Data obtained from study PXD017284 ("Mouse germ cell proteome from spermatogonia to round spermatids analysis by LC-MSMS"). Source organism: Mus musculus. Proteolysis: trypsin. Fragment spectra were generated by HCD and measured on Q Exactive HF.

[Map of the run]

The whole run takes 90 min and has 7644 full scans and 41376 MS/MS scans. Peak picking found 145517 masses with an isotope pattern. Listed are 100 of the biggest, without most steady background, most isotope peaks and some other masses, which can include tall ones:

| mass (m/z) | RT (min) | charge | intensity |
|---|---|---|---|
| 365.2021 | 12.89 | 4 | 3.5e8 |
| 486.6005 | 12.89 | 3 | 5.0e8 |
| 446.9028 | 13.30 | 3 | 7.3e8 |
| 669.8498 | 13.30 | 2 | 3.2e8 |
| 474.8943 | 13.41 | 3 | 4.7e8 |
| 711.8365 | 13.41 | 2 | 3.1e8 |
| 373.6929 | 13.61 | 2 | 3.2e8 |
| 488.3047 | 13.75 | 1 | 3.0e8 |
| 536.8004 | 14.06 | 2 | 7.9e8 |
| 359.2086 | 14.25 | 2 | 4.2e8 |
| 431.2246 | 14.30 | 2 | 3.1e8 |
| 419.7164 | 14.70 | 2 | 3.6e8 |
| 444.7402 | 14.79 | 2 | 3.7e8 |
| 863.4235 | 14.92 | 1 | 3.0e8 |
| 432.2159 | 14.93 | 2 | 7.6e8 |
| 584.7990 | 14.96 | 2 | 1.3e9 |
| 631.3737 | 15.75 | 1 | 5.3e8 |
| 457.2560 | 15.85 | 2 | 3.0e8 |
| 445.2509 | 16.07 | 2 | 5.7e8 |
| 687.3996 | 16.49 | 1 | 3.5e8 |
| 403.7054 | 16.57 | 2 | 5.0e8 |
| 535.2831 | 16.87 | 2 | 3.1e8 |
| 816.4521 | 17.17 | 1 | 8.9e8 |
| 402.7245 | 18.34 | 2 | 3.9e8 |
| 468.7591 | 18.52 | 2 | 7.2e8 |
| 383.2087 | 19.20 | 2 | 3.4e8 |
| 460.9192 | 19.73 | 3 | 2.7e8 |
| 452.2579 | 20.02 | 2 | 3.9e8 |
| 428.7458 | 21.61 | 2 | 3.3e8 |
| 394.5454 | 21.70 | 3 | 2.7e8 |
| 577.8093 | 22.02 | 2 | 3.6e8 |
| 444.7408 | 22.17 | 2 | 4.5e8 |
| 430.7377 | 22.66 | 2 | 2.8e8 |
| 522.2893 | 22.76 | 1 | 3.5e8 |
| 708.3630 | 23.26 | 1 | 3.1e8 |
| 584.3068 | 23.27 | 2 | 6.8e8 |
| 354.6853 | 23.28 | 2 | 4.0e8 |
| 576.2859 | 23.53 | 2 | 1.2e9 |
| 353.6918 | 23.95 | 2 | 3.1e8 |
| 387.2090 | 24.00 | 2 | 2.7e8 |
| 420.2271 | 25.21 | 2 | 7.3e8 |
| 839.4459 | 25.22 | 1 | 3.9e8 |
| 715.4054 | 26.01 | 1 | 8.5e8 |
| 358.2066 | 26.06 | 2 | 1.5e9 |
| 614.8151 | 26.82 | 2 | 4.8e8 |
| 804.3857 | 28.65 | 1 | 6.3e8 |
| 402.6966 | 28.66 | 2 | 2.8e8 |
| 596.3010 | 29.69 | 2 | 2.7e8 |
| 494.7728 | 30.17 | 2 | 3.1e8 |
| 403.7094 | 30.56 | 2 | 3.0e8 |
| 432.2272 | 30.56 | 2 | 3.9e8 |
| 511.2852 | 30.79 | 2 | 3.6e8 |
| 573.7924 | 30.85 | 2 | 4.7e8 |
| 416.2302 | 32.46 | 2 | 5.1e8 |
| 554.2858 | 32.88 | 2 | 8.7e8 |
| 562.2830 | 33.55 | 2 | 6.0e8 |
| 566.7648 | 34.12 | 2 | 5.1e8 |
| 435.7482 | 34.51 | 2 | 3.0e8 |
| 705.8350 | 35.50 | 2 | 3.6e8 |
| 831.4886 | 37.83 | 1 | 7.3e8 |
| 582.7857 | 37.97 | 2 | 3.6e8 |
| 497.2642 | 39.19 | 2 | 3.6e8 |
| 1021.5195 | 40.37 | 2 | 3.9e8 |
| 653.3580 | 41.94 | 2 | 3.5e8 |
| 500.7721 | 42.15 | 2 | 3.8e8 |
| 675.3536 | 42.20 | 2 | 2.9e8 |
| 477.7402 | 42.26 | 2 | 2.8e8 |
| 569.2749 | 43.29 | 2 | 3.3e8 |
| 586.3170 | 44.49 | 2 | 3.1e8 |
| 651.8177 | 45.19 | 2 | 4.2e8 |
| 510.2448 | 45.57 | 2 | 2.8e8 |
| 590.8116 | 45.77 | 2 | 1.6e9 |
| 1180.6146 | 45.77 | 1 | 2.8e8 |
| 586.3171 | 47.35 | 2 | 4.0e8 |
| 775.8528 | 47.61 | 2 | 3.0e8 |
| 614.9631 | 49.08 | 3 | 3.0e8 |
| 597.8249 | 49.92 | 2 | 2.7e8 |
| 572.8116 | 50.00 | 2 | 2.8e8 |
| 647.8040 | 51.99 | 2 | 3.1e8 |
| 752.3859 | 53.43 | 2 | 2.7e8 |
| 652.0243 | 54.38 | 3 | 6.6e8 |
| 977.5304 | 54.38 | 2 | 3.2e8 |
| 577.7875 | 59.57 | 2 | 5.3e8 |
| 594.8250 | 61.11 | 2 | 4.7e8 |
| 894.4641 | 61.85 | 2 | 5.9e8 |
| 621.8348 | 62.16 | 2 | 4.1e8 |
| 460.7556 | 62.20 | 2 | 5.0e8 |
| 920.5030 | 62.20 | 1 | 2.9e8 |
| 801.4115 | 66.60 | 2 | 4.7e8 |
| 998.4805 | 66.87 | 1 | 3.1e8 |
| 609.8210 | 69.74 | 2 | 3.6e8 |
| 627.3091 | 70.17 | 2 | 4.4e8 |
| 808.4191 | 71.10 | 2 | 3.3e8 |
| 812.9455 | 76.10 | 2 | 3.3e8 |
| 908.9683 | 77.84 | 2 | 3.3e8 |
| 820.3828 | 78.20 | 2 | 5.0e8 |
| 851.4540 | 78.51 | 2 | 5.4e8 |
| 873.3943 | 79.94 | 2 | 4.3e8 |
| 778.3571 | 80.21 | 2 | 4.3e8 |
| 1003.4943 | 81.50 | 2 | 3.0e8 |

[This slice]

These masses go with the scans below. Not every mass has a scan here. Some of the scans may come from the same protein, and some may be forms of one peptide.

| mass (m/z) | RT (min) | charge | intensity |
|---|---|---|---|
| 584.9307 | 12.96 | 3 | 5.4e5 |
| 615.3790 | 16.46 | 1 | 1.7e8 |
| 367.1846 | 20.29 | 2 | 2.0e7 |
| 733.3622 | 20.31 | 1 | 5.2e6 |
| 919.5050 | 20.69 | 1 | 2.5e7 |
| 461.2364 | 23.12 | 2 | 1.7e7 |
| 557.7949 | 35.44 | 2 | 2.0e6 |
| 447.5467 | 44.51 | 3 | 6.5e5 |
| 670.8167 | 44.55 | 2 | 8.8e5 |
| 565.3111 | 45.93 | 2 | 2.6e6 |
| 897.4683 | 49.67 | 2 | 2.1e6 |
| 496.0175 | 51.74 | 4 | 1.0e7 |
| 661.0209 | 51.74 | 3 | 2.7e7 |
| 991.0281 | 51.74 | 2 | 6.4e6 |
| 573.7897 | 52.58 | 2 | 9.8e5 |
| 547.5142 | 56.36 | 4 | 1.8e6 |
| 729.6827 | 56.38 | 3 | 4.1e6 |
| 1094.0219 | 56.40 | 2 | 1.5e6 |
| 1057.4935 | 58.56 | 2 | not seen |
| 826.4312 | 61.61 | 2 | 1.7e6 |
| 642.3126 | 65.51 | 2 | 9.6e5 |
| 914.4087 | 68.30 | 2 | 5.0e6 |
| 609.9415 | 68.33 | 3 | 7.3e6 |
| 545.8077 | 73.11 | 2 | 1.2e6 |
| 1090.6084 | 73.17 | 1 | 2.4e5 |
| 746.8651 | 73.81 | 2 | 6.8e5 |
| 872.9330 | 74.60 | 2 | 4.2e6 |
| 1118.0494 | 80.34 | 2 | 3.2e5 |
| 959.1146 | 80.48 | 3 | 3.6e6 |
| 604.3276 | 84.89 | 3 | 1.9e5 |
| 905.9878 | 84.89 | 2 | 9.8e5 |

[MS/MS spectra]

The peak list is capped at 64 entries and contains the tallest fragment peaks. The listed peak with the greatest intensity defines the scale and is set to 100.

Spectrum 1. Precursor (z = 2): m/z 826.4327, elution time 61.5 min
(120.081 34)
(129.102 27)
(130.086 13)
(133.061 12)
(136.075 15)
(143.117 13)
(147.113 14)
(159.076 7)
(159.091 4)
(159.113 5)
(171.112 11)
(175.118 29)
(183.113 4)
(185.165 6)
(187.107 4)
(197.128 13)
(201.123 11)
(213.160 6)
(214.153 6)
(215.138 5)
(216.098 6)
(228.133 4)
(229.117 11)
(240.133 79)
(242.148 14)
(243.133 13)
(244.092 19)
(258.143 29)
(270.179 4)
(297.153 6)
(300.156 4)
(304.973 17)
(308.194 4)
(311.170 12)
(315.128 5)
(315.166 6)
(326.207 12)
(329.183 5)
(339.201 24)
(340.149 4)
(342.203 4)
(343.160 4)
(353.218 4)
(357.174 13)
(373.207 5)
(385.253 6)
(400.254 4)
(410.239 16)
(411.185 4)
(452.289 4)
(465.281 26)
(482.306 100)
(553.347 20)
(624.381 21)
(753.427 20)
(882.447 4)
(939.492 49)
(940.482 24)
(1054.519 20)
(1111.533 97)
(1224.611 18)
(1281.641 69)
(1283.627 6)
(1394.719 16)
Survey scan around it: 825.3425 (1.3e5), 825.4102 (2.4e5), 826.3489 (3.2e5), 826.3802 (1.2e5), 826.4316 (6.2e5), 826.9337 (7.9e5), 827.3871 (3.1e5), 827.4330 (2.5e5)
ID: ASVLGLGDGEEAAPPLR
Match confidence: almost certain, 99%
Source protein: Zinc finger protein 687 (Znf687, Q9D2D7)
Fragment matches: internal LG-CO 143.12, b2 159.08, internal SV-CO 159.11, internal LG 171.11, y1 175.12, internal VL-CO 185.17, internal SV 187.11, internal VL 213.16, internal GLG 228.13, b3-H2O 240.13, b3 258.14, internal VLG 270.18, internal PPL 308.19, internal GLGD 343.16, b4-H2O 353.22, y3 385.25, b5-H2O 410.24, y4-NH3 465.28, y4 482.31, y5 553.35, y6 624.38, y7 753.43, y9 939.49, y10 1054.52, y11 1111.53, y12 1224.61, y13 1281.64, y14 1394.72

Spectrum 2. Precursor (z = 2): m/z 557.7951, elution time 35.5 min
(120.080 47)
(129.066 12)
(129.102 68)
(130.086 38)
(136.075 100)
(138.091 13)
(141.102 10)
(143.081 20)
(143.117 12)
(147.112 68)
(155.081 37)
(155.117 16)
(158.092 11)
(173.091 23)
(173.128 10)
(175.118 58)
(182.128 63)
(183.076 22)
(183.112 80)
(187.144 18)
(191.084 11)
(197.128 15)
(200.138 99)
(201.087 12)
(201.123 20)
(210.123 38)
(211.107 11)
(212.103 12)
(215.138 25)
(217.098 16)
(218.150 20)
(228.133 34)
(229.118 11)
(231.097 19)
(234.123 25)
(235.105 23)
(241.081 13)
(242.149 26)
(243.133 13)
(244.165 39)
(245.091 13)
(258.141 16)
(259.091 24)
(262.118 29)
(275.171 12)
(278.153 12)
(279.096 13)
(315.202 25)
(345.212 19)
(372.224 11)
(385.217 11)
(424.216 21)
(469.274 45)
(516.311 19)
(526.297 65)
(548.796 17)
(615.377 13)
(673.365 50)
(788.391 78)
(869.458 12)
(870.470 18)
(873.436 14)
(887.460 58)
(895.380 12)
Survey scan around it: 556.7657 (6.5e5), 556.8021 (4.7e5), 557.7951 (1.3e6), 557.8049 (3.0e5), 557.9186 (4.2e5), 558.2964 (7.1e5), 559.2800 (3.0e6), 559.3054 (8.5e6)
ID: QVVN[+0.9840]FGPGPAK
Match confidence: almost certain, 99%
Source protein: Phosphoserine aminotransferase (Psat1, Q99K85)
Fragment matches: imm. F 120.08, y1-H2O 129.10, y1-NH3 130.09, y1 147.11, internal GP 155.08, a2 200.14, y2-NH3 201.12, b2-H2O 210.12, b2-NH3 211.11, internal GPG 212.10, y2 218.15, b2 228.13, y3 315.20, y4 372.22, b4-H2O 424.22, y5 469.27, y6 526.30, prec-H2O²⁺ 548.80, y7 673.37, y8 788.39, y9 887.46

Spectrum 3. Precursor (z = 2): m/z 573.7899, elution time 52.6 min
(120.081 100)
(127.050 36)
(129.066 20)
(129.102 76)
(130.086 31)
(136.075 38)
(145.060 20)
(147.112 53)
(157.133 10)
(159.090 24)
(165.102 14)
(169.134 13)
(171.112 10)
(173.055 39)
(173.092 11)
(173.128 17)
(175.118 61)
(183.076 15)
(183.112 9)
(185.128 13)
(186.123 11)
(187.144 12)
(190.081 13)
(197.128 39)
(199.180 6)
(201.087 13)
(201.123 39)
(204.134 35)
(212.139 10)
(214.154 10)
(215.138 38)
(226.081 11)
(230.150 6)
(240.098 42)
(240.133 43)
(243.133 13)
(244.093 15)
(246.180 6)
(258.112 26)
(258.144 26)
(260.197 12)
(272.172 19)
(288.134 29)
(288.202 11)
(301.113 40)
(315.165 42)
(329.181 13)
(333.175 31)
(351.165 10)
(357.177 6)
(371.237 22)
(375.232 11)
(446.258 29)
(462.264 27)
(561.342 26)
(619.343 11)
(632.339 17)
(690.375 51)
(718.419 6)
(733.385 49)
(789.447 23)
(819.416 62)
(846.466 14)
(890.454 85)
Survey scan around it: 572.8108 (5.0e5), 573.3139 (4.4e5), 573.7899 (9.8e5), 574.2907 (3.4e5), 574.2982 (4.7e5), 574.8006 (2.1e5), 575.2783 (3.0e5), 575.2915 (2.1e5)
ID: GDQITWIEGK
Match confidence: almost certain, 99%
Source protein: Egl nine homolog 1 (Egln1, Q91YE3)
Fragment matches: y1-H2O 129.10, y1-NH3 130.09, a2 145.06, y1 147.11, imm. W 159.09, b2 173.06, y2-H2O 186.12, y2 204.13, b3 301.11, y3-H2O 315.17, y3 333.18, internal DQI 357.18, y4 446.26, y5 632.34, y6 733.39, y7 846.47

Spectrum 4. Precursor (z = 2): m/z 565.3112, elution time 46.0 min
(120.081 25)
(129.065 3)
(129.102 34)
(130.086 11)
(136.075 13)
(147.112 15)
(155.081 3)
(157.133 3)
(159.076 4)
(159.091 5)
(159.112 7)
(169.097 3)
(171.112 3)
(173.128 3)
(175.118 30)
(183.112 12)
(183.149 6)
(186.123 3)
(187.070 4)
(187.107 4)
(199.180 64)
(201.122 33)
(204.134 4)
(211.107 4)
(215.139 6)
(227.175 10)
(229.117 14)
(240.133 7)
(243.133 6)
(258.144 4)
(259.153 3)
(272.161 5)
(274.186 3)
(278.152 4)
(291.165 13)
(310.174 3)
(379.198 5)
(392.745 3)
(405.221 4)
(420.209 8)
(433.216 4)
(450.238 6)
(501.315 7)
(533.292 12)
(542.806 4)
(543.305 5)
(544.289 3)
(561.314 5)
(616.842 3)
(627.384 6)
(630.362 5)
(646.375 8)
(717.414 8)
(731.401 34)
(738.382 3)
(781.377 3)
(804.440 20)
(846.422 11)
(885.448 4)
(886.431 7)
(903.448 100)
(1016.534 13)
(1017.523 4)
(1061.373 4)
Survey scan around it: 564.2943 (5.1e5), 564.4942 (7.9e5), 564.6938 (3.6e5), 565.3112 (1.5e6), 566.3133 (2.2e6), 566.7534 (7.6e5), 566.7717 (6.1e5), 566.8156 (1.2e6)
ID: IIGN[+0.9840]TENLVR
Match confidence: almost certain, 99%
Source protein: Phosphoserine aminotransferase (Psat1, Q99K85)
Fragment matches: internal IG 171.11, y1 175.12, a2 199.18, b2 227.18, y2 274.19, y4 501.32, y5 630.36, y6 731.40, y7 846.42, y8-H2O 885.45, y8-NH3 886.43, y8 903.45, y9 1016.53

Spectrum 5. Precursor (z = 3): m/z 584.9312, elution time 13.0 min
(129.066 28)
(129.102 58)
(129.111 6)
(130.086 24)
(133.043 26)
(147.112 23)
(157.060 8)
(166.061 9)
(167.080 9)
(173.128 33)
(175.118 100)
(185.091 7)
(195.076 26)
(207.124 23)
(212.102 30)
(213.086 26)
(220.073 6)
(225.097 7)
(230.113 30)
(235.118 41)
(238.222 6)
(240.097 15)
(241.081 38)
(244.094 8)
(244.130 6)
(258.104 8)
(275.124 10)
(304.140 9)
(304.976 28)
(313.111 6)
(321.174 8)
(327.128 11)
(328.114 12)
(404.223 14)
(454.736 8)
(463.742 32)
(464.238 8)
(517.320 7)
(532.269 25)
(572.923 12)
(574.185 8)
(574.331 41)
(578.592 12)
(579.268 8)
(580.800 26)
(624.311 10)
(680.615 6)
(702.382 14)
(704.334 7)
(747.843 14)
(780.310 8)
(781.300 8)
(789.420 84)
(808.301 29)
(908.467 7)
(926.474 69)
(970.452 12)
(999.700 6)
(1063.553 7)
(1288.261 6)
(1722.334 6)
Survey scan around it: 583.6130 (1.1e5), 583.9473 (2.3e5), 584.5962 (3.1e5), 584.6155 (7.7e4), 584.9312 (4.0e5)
ID: QESC[+57.0215]SPHHSQGLTQR picked at isotope +1
Match confidence: almost certain, 99%
Source protein: Zinc finger protein 687 (Znf687, Q9D2D7)
Fragment matches: imm. R 129.11, imm. C(cam) 133.04, internal SP-H2O 167.08, y1 175.12, internal SP 185.09, internal PH-CO 207.12, internal HS 225.10, a2 230.11, internal PH 235.12, b2-H2O 240.10, b2-NH3 241.08, b2 258.10, internal HH 275.12, b3-H2O 327.13, b3-NH3 328.11, y3 404.22, y8-H2O²⁺ 454.74, y8²⁺ 463.74, y9²⁺ 532.27, b5-H2O 574.19, y5 574.33, prec-H2O³⁺ 578.59, y10²⁺ 580.80, y11²⁺ 624.31, y6 702.38, y12²⁺ 704.33, y13²⁺ 747.84, y7 789.42, b7-H2O 808.30, y8-H2O 908.47, y8 926.47, y9 1063.55

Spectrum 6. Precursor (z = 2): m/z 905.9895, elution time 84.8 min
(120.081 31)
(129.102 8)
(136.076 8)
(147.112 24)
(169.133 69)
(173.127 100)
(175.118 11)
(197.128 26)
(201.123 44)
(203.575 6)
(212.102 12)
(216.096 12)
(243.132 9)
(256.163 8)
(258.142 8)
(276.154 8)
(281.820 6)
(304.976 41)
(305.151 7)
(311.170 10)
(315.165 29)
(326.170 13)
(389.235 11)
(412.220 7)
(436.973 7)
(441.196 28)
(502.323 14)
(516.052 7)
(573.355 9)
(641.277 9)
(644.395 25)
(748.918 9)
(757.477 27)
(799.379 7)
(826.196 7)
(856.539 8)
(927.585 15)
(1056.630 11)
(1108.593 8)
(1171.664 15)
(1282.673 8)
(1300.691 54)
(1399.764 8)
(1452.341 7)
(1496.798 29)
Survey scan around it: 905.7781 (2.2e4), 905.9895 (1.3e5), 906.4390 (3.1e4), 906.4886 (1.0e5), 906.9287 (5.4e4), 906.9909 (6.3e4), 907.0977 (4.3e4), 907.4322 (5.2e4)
ID: SLNPVEDEAVIAALLEK
Match confidence: almost certain, 99%
Source protein: RNA cytosine C(5)-methyltransferase NSUN2 (Nsun2, Q1HFZ0)
Fragment matches: y1-H2O 129.10, y1 147.11, internal PV-CO 169.13, a2 173.13, internal PV 197.13, b2 201.12, internal NP 212.10, internal LE 243.13, internal IAA 256.16, y2-H2O 258.14, y2 276.15, internal NPV 311.17, b3 315.17, internal PVE 326.17, y3 389.24, b4 412.22, internal PVED 441.20, y4 502.32, y5 573.36, internal PVEDEA 641.28, y6 644.40, y14²⁺ 748.92, y7 757.48, y8 856.54, y9 927.59, y10 1056.63, y11 1171.66, y12-H2O 1282.67, y12 1300.69, y13 1399.76, y14 1496.80

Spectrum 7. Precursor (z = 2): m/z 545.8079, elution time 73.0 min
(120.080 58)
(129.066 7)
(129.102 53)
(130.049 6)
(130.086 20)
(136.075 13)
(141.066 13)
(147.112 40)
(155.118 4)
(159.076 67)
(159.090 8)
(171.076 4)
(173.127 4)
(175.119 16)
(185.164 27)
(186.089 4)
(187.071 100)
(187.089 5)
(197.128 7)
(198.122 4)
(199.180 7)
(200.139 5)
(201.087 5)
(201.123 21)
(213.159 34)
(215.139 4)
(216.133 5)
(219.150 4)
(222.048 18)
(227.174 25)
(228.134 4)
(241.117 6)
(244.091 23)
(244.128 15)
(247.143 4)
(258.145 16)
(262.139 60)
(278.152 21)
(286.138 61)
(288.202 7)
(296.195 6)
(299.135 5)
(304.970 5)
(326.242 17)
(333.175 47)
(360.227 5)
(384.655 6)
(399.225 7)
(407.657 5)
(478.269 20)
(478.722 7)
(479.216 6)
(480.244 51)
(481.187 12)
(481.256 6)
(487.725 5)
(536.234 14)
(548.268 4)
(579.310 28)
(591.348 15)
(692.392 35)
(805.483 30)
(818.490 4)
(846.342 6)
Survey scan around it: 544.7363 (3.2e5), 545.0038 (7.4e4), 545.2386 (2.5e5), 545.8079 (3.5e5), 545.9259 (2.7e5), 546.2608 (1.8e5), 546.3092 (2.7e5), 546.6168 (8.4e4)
ID: DAVLLVFAN[+0.9840]K
Match confidence: almost certain, 99%
Source protein: ADP-ribosylation factor 1 (Arf1, P84078) (or a close relative)
Fragment matches: imm. F 120.08, y1-H2O 129.10, y1-NH3 130.09, y1 147.11, a2 159.08, internal VL-CO 185.16, b2 187.07, internal LL-CO 199.18, internal VL 213.16, internal VF-CO 219.15, internal LL 227.17, y2-H2O 244.13, internal VF 247.14, a3 258.15, y2 262.14, b3 286.14, internal VLL 326.24, y3 333.18, internal LVF 360.23, b4 399.23, y4 480.24, y5 579.31, y6 692.39, y7 805.48

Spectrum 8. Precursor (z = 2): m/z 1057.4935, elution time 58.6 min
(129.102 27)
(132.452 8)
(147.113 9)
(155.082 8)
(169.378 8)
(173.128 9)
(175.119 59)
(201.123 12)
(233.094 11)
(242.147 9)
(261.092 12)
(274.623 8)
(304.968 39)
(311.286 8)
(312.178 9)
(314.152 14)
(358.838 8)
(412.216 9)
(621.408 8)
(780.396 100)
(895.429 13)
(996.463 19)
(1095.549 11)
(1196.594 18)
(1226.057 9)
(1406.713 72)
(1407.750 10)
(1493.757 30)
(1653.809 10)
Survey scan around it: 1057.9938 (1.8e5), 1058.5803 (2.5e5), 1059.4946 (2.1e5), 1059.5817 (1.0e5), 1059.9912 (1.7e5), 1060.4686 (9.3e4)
ID: VTMEC[+57.0215]SPLTVTDPIEEHR
Match confidence: almost certain, 99%
Source protein: Kinesin-like protein KIF2C (Kif2c, Q922S8)
Fragment matches: a2 173.13, y1 175.12, b2 201.12, internal TM 233.09, internal ME 261.09, y2 312.18, b3-H2O 314.15, y6 780.40, y7 895.43, y8 996.46, y9 1095.55, y10 1196.59, y12 1406.71, y13 1493.76, y14 1653.81

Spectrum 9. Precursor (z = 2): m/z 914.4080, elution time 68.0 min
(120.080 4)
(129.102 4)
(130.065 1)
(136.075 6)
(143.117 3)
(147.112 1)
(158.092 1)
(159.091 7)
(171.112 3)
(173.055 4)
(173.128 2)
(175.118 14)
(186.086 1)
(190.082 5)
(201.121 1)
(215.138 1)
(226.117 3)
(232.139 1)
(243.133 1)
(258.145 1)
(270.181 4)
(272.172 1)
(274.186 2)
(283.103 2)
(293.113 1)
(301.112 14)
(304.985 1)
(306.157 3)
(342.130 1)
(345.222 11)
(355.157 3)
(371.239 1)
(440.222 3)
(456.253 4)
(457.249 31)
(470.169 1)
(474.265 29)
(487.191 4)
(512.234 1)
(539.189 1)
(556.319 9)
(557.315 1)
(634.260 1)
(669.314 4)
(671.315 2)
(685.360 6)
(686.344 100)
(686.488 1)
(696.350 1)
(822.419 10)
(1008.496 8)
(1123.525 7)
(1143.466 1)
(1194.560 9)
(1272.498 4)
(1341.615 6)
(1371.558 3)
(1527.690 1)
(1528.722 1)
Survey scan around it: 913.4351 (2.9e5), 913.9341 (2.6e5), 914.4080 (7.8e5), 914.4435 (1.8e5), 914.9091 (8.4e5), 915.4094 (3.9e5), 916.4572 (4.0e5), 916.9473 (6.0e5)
ID: DGQWFADWHEVPQGR
Match confidence: almost certain, 99%
Source protein: RNA cytosine C(5)-methyltransferase NSUN2 (Nsun2, Q1HFZ0)
Fragment matches: imm. F 120.08, y1-NH3 158.09, imm. W 159.09, b2 173.06, y1 175.12, internal GQ 186.09, internal PQ 226.12, y2 232.14, b3-H2O 283.10, b3 301.11, y4-NH3 440.22, y4 457.25, b4-NH3 470.17, b4 487.19, y5 556.32, b5 634.26, y11²⁺ 671.32, y6 685.36, y7 822.42, y8 1008.50, y9 1123.53, b9 1143.47, y10 1194.56, b10 1272.50, y11 1341.62, b11 1371.56, y12 1527.69

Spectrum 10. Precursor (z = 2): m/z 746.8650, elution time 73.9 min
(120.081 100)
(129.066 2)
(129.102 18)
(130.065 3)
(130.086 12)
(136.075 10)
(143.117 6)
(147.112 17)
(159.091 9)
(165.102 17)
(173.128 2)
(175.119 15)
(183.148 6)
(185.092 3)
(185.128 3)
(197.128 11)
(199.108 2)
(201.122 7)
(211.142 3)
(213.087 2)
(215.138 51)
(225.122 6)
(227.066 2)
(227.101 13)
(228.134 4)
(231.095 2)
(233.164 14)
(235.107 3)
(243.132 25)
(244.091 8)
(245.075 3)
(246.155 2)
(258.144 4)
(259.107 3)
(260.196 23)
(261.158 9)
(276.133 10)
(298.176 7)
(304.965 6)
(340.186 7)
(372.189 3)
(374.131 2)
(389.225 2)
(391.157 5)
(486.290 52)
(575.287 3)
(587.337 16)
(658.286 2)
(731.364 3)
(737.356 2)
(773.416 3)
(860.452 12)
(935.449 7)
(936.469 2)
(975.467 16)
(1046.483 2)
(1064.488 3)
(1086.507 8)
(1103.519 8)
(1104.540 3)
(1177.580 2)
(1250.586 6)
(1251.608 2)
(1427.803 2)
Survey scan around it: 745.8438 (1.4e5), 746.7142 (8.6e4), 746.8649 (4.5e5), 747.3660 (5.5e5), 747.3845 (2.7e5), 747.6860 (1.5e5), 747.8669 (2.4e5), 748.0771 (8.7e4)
ID: ELFQDSWTPELK
Match confidence: almost certain, 99%
Source protein: LisH domain-containing protein ARMC9 (Armc9, Q9D2I5)
Fragment matches: imm. F 120.08, y1-H2O 129.10, y1-NH3 130.09, y1 147.11, imm. W 159.09, internal TP 199.11, a2 215.14, b2-H2O 225.12, internal PE 227.10, internal LF-CO 233.16, b2 243.13, internal QD 244.09, y2 260.20, internal LF 261.16, internal FQ 276.13, internal PEL 340.19, b3-H2O 372.19, internal FQD 391.16, y4 486.29, y5 587.34, y6 773.42, y7 860.45, y8 975.47, y9-NH3 1086.51, y9 1103.52, y10 1250.59
Probable co-eluting peptide: TTLLEGFAGVEEAR (2+), giving y1 175.12, y2 246.16, y7 731.36, y9 935.45, y10 1064.49, y11 1177.58

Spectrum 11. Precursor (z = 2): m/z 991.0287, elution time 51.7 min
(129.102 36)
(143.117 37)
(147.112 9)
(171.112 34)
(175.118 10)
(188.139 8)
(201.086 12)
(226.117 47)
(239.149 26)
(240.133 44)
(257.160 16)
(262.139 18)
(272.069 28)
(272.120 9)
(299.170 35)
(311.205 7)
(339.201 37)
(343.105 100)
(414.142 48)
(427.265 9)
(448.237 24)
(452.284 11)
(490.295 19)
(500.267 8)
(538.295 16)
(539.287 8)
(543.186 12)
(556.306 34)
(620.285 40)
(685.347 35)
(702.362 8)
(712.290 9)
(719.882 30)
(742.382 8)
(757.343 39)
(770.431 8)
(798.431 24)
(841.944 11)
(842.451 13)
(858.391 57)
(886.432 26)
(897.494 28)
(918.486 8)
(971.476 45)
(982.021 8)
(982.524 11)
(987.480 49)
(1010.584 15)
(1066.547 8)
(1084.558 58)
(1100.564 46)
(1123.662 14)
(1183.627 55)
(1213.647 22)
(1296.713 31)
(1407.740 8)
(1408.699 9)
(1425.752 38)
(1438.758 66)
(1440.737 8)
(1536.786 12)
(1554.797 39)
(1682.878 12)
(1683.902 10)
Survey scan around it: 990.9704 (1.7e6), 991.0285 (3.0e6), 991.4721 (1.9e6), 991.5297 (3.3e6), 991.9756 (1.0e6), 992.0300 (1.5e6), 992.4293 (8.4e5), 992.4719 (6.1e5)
ID: GLQKEEIVLLTHGDSVDK
Match confidence: almost certain, 99%
Source protein: GMP synthase [glutamine-hydrolyzing] (Gmps, Q3THK7)
Fragment matches: y1-H2O 129.10, a2 143.12, y1 147.11, b2 171.11, internal QK 257.16, y2 262.14, b3 299.17, b4 427.27, y4 448.24, internal KEEI 500.27, b5-H2O 538.30, b5 556.31, y6 620.29, b6 685.35, y7 757.34, b7 798.43, y15²⁺ 841.94, y15²⁺+i 842.45, y8 858.39, b8 897.49, y9 971.48, prec-H2O²⁺ 982.02, prec-NH3²⁺ 982.52, b9 1010.58, y10-H2O 1066.55, y10 1084.56, b10 1123.66, y11 1183.63, y12 1296.71, y13-H2O 1407.74, y13 1425.75, y14-H2O 1536.79, y14 1554.80, y15 1682.88

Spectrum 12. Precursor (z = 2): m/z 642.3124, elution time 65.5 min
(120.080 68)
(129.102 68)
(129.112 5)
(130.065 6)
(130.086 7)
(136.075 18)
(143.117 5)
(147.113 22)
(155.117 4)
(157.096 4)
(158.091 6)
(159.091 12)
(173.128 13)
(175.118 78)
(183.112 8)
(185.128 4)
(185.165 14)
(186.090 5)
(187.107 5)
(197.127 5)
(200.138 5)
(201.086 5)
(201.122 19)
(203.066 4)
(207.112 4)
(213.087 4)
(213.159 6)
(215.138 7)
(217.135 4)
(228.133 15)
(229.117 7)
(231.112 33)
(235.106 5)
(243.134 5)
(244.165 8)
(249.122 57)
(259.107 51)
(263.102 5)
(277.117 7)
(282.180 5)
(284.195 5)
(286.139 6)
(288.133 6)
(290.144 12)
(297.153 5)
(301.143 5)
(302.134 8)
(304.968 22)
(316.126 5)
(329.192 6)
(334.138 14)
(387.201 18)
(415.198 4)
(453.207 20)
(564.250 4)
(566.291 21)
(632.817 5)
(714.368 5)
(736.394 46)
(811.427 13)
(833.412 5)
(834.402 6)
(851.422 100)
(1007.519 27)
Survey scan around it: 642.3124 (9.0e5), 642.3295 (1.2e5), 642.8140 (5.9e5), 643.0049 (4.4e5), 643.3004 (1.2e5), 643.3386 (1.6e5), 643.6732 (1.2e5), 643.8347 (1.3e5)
ID: not identified

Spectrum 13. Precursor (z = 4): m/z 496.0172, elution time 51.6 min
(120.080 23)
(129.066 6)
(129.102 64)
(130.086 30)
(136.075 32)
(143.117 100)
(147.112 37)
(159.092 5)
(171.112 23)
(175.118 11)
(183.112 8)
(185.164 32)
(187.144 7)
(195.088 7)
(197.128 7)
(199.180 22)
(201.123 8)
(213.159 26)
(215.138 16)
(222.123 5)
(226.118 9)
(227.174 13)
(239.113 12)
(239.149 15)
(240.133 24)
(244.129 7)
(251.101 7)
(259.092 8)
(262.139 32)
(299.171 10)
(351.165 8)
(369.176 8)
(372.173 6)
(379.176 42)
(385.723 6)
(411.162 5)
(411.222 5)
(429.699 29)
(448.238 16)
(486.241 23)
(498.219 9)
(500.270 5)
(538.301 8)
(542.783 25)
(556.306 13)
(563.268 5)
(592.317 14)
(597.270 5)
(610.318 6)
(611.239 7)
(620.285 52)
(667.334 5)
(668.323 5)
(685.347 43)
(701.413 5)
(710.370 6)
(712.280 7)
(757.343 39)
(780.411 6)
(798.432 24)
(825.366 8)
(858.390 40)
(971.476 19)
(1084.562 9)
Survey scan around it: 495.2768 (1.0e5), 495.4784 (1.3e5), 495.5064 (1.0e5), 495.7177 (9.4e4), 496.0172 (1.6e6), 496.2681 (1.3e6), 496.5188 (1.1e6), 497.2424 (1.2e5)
Same neutral mass as scan 11, at another charge and at about the same time. Recurring here: scan 11's y1, y2, y4, y6, y7, y8, y9 and y10.
ID: GLQKEEIVLLTHGDSVDK
Match confidence: almost certain, 99%
Source protein: GMP synthase [glutamine-hydrolyzing] (Gmps, Q3THK7)
Fragment matches: y1-H2O 129.10, y1-NH3 130.09, a2 143.12, y1 147.11, b2 171.11, internal IV-CO 185.16, internal LT-CO 187.14, internal HG 195.09, internal LT-H2O 197.13, internal LL-CO 199.18, internal IV 213.16, internal LT 215.14, internal LL 227.17, internal TH 239.11, y2-H2O 244.13, internal EE 259.09, y2 262.14, b3 299.17, internal EEI 372.17, y7²⁺ 379.18, internal THGD 411.16, y8²⁺ 429.70, y4 448.24, y9²⁺ 486.24, internal KEEI 500.27, b5-H2O 538.30, y10²⁺ 542.78, b5 556.31, y5 563.27, y11²⁺ 592.32, y6 620.29, b6-H2O 667.33, b6-NH3 668.32, b6 685.35, y7 757.34, b7 798.43, y8 858.39, y9 971.48, y10 1084.56

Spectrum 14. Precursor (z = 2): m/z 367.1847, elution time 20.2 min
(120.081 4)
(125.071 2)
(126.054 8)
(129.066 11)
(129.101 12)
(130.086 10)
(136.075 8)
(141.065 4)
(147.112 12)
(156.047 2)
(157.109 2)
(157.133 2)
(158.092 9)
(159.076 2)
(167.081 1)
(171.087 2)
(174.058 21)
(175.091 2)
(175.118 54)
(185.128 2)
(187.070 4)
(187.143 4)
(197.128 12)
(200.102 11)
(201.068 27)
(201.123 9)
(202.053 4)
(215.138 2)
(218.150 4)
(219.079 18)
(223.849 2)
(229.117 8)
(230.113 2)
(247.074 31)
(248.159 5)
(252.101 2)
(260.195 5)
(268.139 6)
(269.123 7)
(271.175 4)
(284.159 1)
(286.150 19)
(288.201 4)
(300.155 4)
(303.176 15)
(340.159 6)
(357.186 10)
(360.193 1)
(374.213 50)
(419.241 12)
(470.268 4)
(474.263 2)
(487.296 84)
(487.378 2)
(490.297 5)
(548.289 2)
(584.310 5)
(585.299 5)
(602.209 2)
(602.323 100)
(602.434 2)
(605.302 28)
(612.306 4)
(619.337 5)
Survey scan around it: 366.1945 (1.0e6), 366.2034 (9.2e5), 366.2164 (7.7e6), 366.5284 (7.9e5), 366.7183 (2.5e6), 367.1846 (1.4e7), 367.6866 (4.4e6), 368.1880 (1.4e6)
ID: GAGEMLR
Match confidence: almost certain, 98%
Source protein: Serine/threonine-protein kinase PRP4 homolog (Prp4k, Q61136)
Fragment matches: b2 129.07, y1-H2O 157.11, a3 158.09, y1 175.12, y2-NH3 271.18, y2 288.20, y3 419.24, y4 548.29, y5 605.30

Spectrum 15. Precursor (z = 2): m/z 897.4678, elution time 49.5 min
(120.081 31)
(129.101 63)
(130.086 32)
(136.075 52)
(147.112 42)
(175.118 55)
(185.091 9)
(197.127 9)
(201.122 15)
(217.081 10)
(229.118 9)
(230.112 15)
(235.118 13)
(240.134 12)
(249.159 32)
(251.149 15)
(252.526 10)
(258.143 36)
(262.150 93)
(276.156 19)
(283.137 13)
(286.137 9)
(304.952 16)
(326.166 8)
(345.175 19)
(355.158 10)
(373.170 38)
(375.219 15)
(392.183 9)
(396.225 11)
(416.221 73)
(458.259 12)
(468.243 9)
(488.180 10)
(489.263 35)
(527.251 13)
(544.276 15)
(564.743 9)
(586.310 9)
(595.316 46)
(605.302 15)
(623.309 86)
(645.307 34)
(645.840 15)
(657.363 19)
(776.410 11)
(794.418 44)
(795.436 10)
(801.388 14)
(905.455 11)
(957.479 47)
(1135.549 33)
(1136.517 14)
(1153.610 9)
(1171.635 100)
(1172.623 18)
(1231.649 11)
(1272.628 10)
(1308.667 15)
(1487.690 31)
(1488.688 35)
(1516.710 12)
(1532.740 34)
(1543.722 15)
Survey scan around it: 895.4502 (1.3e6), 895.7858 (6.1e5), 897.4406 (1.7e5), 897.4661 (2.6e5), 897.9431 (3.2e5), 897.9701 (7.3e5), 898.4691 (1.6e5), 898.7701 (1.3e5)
ID: SN[+0.9840]GLIHPANISTVNVEK
Match confidence: highly likely, 95%
Source protein: Kinesin-like protein KIF2C (Kif2c, Q922S8)
Fragment matches: y1-H2O 129.10, y1-NH3 130.09, y1 147.11, y2-H2O 258.14, y2 276.16, internal PAN 283.14, internal N[+0.9840]GL 286.14, a4 345.18, b4-H2O 355.16, b4 373.17, y3 375.22, internal PANI 396.23, b5-H2O 468.24, y4 489.26, b11-H2O²⁺ 544.28, y11²⁺ 586.31, a6 595.32, b6-H2O 605.30, b6 623.31, y12-H2O²⁺ 645.84, y7 776.41, b9 905.46, y11-H2O 1153.61, y11 1171.64, y12 1308.67

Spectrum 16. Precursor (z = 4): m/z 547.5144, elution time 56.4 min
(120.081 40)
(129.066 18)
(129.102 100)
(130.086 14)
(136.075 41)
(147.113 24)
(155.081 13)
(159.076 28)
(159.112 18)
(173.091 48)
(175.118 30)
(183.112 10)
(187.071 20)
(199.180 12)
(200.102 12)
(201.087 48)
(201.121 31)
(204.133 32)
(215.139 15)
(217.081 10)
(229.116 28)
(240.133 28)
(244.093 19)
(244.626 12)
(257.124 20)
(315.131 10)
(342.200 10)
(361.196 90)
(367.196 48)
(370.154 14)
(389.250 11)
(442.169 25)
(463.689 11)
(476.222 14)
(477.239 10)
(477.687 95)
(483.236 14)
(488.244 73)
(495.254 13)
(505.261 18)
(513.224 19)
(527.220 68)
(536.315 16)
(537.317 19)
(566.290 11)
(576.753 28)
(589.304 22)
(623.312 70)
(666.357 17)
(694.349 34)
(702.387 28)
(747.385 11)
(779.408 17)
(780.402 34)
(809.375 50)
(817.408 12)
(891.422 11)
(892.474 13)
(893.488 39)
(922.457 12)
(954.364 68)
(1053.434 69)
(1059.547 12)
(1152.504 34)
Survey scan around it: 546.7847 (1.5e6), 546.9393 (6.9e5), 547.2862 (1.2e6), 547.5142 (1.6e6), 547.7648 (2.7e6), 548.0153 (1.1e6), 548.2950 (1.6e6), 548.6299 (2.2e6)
ID: DGSHHYEGAVVILDAGAQYGK
Match confidence: almost certain, 99%
Source protein: GMP synthase [glutamine-hydrolyzing] (Gmps, Q3THK7)
Fragment matches: internal GA 129.07, y1-H2O 129.10, y1-NH3 130.09, imm. Y 136.08, y1 147.11, internal EG-CO 159.08, internal EG 187.07, internal AQ 200.10, internal LD-CO 201.12, y2 204.13, internal LD 229.12, internal DAG 244.09, internal GAQ 257.12, internal DAGA 315.13, internal ILD 342.20, y3 367.20, b8²⁺ 442.17, b9²⁺ 477.69, y4 495.25, b10²⁺ 527.22, y5 566.29, b11²⁺ 576.75, y6 623.31, y7 694.35, y8 809.38, y9 922.46, b9 954.36, b10 1053.43, b11 1152.50
Probable co-eluting peptide: KEPTKDELLLDWR (3+), giving y1 175.12, y2 361.20, y3 476.22, y4 589.30, y5 702.39, y8 1059.55

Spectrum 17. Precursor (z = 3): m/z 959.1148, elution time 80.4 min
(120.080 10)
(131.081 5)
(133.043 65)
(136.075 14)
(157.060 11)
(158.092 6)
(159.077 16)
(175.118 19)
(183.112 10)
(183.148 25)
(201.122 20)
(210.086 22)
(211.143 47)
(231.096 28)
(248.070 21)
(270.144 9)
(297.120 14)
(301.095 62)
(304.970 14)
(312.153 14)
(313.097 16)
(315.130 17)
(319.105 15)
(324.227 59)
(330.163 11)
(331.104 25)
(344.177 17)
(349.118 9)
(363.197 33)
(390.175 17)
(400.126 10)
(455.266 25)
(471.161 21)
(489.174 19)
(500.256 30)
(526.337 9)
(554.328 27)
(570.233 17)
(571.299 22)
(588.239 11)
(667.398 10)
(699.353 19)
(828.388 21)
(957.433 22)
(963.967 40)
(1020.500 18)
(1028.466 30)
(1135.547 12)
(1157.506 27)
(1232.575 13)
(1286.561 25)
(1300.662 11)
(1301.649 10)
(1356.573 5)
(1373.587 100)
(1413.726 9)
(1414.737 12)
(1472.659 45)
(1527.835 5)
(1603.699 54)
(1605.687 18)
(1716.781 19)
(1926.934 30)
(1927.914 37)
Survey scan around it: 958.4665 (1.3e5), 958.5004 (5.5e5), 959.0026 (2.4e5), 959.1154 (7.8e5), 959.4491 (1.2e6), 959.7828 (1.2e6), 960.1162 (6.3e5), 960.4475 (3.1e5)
ID: ASC[+57.0215]STVTELPLLMVSEEAEEQAHSTR
Match confidence: almost certain, 99%
Source protein: Kinesin-like protein KIF2C (Kif2c, Q922S8)
Fragment matches: a2 131.08, imm. C(cam) 133.04, y1-NH3 158.09, b2 159.08, y1 175.12, internal TV-H2O 183.11, internal LP-CO 183.15, internal TV 201.12, internal LP 211.14, internal TE 231.10, internal SC[+57.0215] 248.07, b3-H2O 301.10, internal VTE-H2O 312.15, b3 319.11, internal LPL 324.23, internal VTE 330.16, internal C[+57.0215]ST-H2O 331.10, internal C[+57.0215]ST 349.12, y3 363.20, internal PLLM 455.27, b5-H2O 489.17, y4 500.26, y5 571.30, b6-H2O 588.24, y6 699.35, y7 828.39, y8 957.43, y17²⁺ 963.97, y18²⁺ 1020.50, y9 1028.47, y20²⁺ 1135.55, y10 1157.51, y11 1286.56, y12-NH3 1356.57, y12 1373.59, y13 1472.66, y14 1603.70, y15 1716.78, y17 1926.93

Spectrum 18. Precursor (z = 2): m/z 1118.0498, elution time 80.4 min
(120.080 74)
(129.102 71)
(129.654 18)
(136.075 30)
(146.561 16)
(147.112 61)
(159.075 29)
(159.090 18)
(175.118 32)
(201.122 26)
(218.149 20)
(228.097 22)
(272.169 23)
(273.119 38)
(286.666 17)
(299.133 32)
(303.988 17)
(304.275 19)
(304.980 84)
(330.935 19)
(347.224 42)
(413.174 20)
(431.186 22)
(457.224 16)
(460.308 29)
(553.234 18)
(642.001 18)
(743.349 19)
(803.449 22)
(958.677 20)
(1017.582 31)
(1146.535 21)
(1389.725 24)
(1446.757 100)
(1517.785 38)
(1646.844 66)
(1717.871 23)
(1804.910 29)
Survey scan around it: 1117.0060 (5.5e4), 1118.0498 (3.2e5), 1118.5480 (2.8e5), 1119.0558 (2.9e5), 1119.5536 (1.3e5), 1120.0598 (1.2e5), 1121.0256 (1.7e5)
ID: SASANSAEAGGDTVTLDDILSLK
Match confidence: almost certain, 99%
Source protein: Transcription factor 20 (Tcf20, Q9EPQ8)
Fragment matches: y1-H2O 129.10, y1 147.11, b2 159.08, internal TV 201.12, b3-H2O 228.10, internal SAN 273.12, b4-H2O 299.13, y3 347.22, b5-H2O 413.17, b5 431.19, internal LDDI 457.22, y4 460.31, y7 803.45, y9 1017.58, y13 1389.73, y14 1446.76, y15 1517.79, y16 1646.84, y17 1717.87, y18 1804.91

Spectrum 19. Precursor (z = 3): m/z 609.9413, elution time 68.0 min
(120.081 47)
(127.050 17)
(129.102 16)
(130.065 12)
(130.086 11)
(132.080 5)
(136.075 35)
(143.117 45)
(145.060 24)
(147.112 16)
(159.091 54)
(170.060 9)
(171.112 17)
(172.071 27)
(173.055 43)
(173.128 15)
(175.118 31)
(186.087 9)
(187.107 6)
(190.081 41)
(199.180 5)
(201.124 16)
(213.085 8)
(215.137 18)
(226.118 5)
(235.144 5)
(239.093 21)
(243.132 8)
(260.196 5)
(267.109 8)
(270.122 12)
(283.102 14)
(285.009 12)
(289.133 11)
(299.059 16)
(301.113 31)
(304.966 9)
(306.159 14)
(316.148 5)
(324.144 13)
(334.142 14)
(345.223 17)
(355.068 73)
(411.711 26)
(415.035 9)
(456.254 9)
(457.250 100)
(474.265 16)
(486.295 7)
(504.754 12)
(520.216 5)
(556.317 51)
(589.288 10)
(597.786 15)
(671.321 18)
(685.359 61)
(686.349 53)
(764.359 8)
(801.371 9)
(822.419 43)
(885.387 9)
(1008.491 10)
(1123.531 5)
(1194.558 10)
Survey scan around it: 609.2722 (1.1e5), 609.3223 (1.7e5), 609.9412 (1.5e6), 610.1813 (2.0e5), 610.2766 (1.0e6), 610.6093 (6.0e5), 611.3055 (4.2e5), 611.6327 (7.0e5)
The same neutral mass as scan 9, at another charge and at about the same time. Shared peaks include scan 9's y4, y5, y6, y7, y8, y9, y10 and y11²⁺.
ID: DGQWFADWHEVPQGR
Match confidence: almost certain, 99%
Source protein: RNA cytosine C(5)-methyltransferase NSUN2 (Nsun2, Q1HFZ0)
Fragment matches: imm. F 120.08, a2 145.06, imm. W 159.09, b2 173.06, y1 175.12, internal GQ 186.09, internal PQ 226.12, internal HE 267.11, b3-H2O 283.10, b3 301.11, internal WH 324.14, y7²⁺ 411.71, y4 457.25, y8²⁺ 504.75, internal WFAD 520.22, y5 556.32, y10²⁺ 597.79, y11²⁺ 671.32, y6 685.36, y12²⁺ 764.36, y7 822.42, y8 1008.49, y9 1123.53, y10 1194.56

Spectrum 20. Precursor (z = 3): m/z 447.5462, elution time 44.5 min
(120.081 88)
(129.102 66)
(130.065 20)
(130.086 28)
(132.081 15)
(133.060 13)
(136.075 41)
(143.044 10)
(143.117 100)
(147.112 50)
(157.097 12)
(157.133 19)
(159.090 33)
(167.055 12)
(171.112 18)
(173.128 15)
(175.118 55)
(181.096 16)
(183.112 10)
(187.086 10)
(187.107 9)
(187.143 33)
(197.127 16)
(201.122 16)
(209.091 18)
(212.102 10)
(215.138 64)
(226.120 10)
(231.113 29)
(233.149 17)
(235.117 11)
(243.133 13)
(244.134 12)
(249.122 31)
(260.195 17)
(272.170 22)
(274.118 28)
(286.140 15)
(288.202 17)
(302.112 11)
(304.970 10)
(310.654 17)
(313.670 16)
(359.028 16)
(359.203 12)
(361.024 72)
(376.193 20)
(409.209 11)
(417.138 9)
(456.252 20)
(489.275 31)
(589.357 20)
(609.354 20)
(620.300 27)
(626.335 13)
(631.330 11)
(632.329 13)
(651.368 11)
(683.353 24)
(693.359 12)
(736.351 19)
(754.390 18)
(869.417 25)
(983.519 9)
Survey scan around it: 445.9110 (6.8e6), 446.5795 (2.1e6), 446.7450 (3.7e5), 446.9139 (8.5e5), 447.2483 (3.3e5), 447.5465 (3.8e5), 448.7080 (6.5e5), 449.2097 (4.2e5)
ID: GLDWDAGHLSNR
Match confidence: almost certain, 99%
Source protein: PHD finger protein 1 (Phf1, Q9Z1B8)
Fragment matches: a2 143.12, imm. W 159.09, b2 171.11, y1 175.12, b3 286.14, y5²⁺ 313.67, y3 376.19, internal DWD 417.14, y4 489.28, y5 626.34, y6 683.35, y7 754.39, y8 869.42

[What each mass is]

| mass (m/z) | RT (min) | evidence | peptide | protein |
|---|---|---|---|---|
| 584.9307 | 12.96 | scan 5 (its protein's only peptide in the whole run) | QESC[+57.0215]SPHHSQGLTQR picked at isotope +1 | Znf687 (rests on one peptide) |
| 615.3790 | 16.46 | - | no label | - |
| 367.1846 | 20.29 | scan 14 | GAGEMLR | Prp4k |
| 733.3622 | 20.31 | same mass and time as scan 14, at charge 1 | GAGEMLR | Prp4k |
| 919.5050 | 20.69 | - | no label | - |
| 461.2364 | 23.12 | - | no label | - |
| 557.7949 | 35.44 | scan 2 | QVVN[+0.9840]FGPGPAK | Psat1 |
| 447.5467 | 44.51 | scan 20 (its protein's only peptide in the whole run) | GLDWDAGHLSNR | Phf1 (rests on one peptide) |
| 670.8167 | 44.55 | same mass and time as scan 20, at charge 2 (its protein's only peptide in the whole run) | GLDWDAGHLSNR | Phf1 (rests on one peptide) |
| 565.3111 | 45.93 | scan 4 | IIGN[+0.9840]TENLVR | Psat1 |
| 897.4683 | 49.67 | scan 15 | SN[+0.9840]GLIHPANISTVNVEK | Kif2c |
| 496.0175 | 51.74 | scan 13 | GLQKEEIVLLTHGDSVDK | Gmps |
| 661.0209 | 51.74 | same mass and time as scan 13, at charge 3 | GLQKEEIVLLTHGDSVDK | Gmps |
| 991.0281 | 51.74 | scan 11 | GLQKEEIVLLTHGDSVDK | Gmps |
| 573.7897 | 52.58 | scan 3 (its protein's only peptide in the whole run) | GDQITWIEGK | Egln1 (rests on one peptide) |
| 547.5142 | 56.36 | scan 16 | DGSHHYEGAVVILDAGAQYGK | Gmps |
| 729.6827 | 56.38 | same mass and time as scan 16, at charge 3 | DGSHHYEGAVVILDAGAQYGK | Gmps |
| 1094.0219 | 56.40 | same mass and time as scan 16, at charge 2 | DGSHHYEGAVVILDAGAQYGK | Gmps |
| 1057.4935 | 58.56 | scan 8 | VTMEC[+57.0215]SPLTVTDPIEEHR | Kif2c |
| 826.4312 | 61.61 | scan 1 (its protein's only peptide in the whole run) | ASVLGLGDGEEAAPPLR | Znf687 (rests on one peptide) |
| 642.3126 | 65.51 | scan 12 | no label | - |
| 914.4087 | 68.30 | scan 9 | DGQWFADWHEVPQGR | Nsun2 |
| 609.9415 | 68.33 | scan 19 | DGQWFADWHEVPQGR | Nsun2 |
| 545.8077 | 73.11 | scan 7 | DAVLLVFAN[+0.9840]K | Arf1 (or a close relative) |
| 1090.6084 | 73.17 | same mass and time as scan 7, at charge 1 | DAVLLVFAN[+0.9840]K | Arf1 (or a close relative) |
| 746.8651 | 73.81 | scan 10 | ELFQDSWTPELK | Armc9 |
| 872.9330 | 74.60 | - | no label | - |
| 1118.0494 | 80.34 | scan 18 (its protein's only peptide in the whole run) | SASANSAEAGGDTVTLDDILSLK | Tcf20 (rests on one peptide) |
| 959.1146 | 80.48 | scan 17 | ASC[+57.0215]STVTELPLLMVSEEAEEQAHSTR | Kif2c |
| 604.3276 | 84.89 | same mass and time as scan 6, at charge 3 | SLNPVEDEAVIAALLEK | Nsun2 |
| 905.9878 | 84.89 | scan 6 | SLNPVEDEAVIAALLEK | Nsun2 |

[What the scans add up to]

- Scans 1 and 5: 2 peptides of Zinc finger protein 687 (Znf687, Q9D2D7). These scans cover residues 224-238 and 1167-1183 of its 1237 residues.
- Scans 2 and 4: 2 peptides of Phosphoserine aminotransferase (Psat1, Q99K85). These scans cover residues 6-16 and 52-61 of its 370 residues.
- Scans 6, 9 and 19: 2 peptides of RNA cytosine C(5)-methyltransferase NSUN2 (Nsun2, Q1HFZ0). These scans cover residues 322-338 and 370-384 of its 757 residues.
- Scans 8, 15 and 17: 3 peptides of Kinesin-like protein KIF2C (Kif2c, Q922S8). These scans cover residues 19-35, 148-173 and 237-254 of its 721 residues.
- Scans 11, 13 and 16: 2 peptides of GMP synthase [glutamine-hydrolyzing] (Gmps, Q3THK7). These scans cover residues 19-39 and 142-159 of its 693 residues.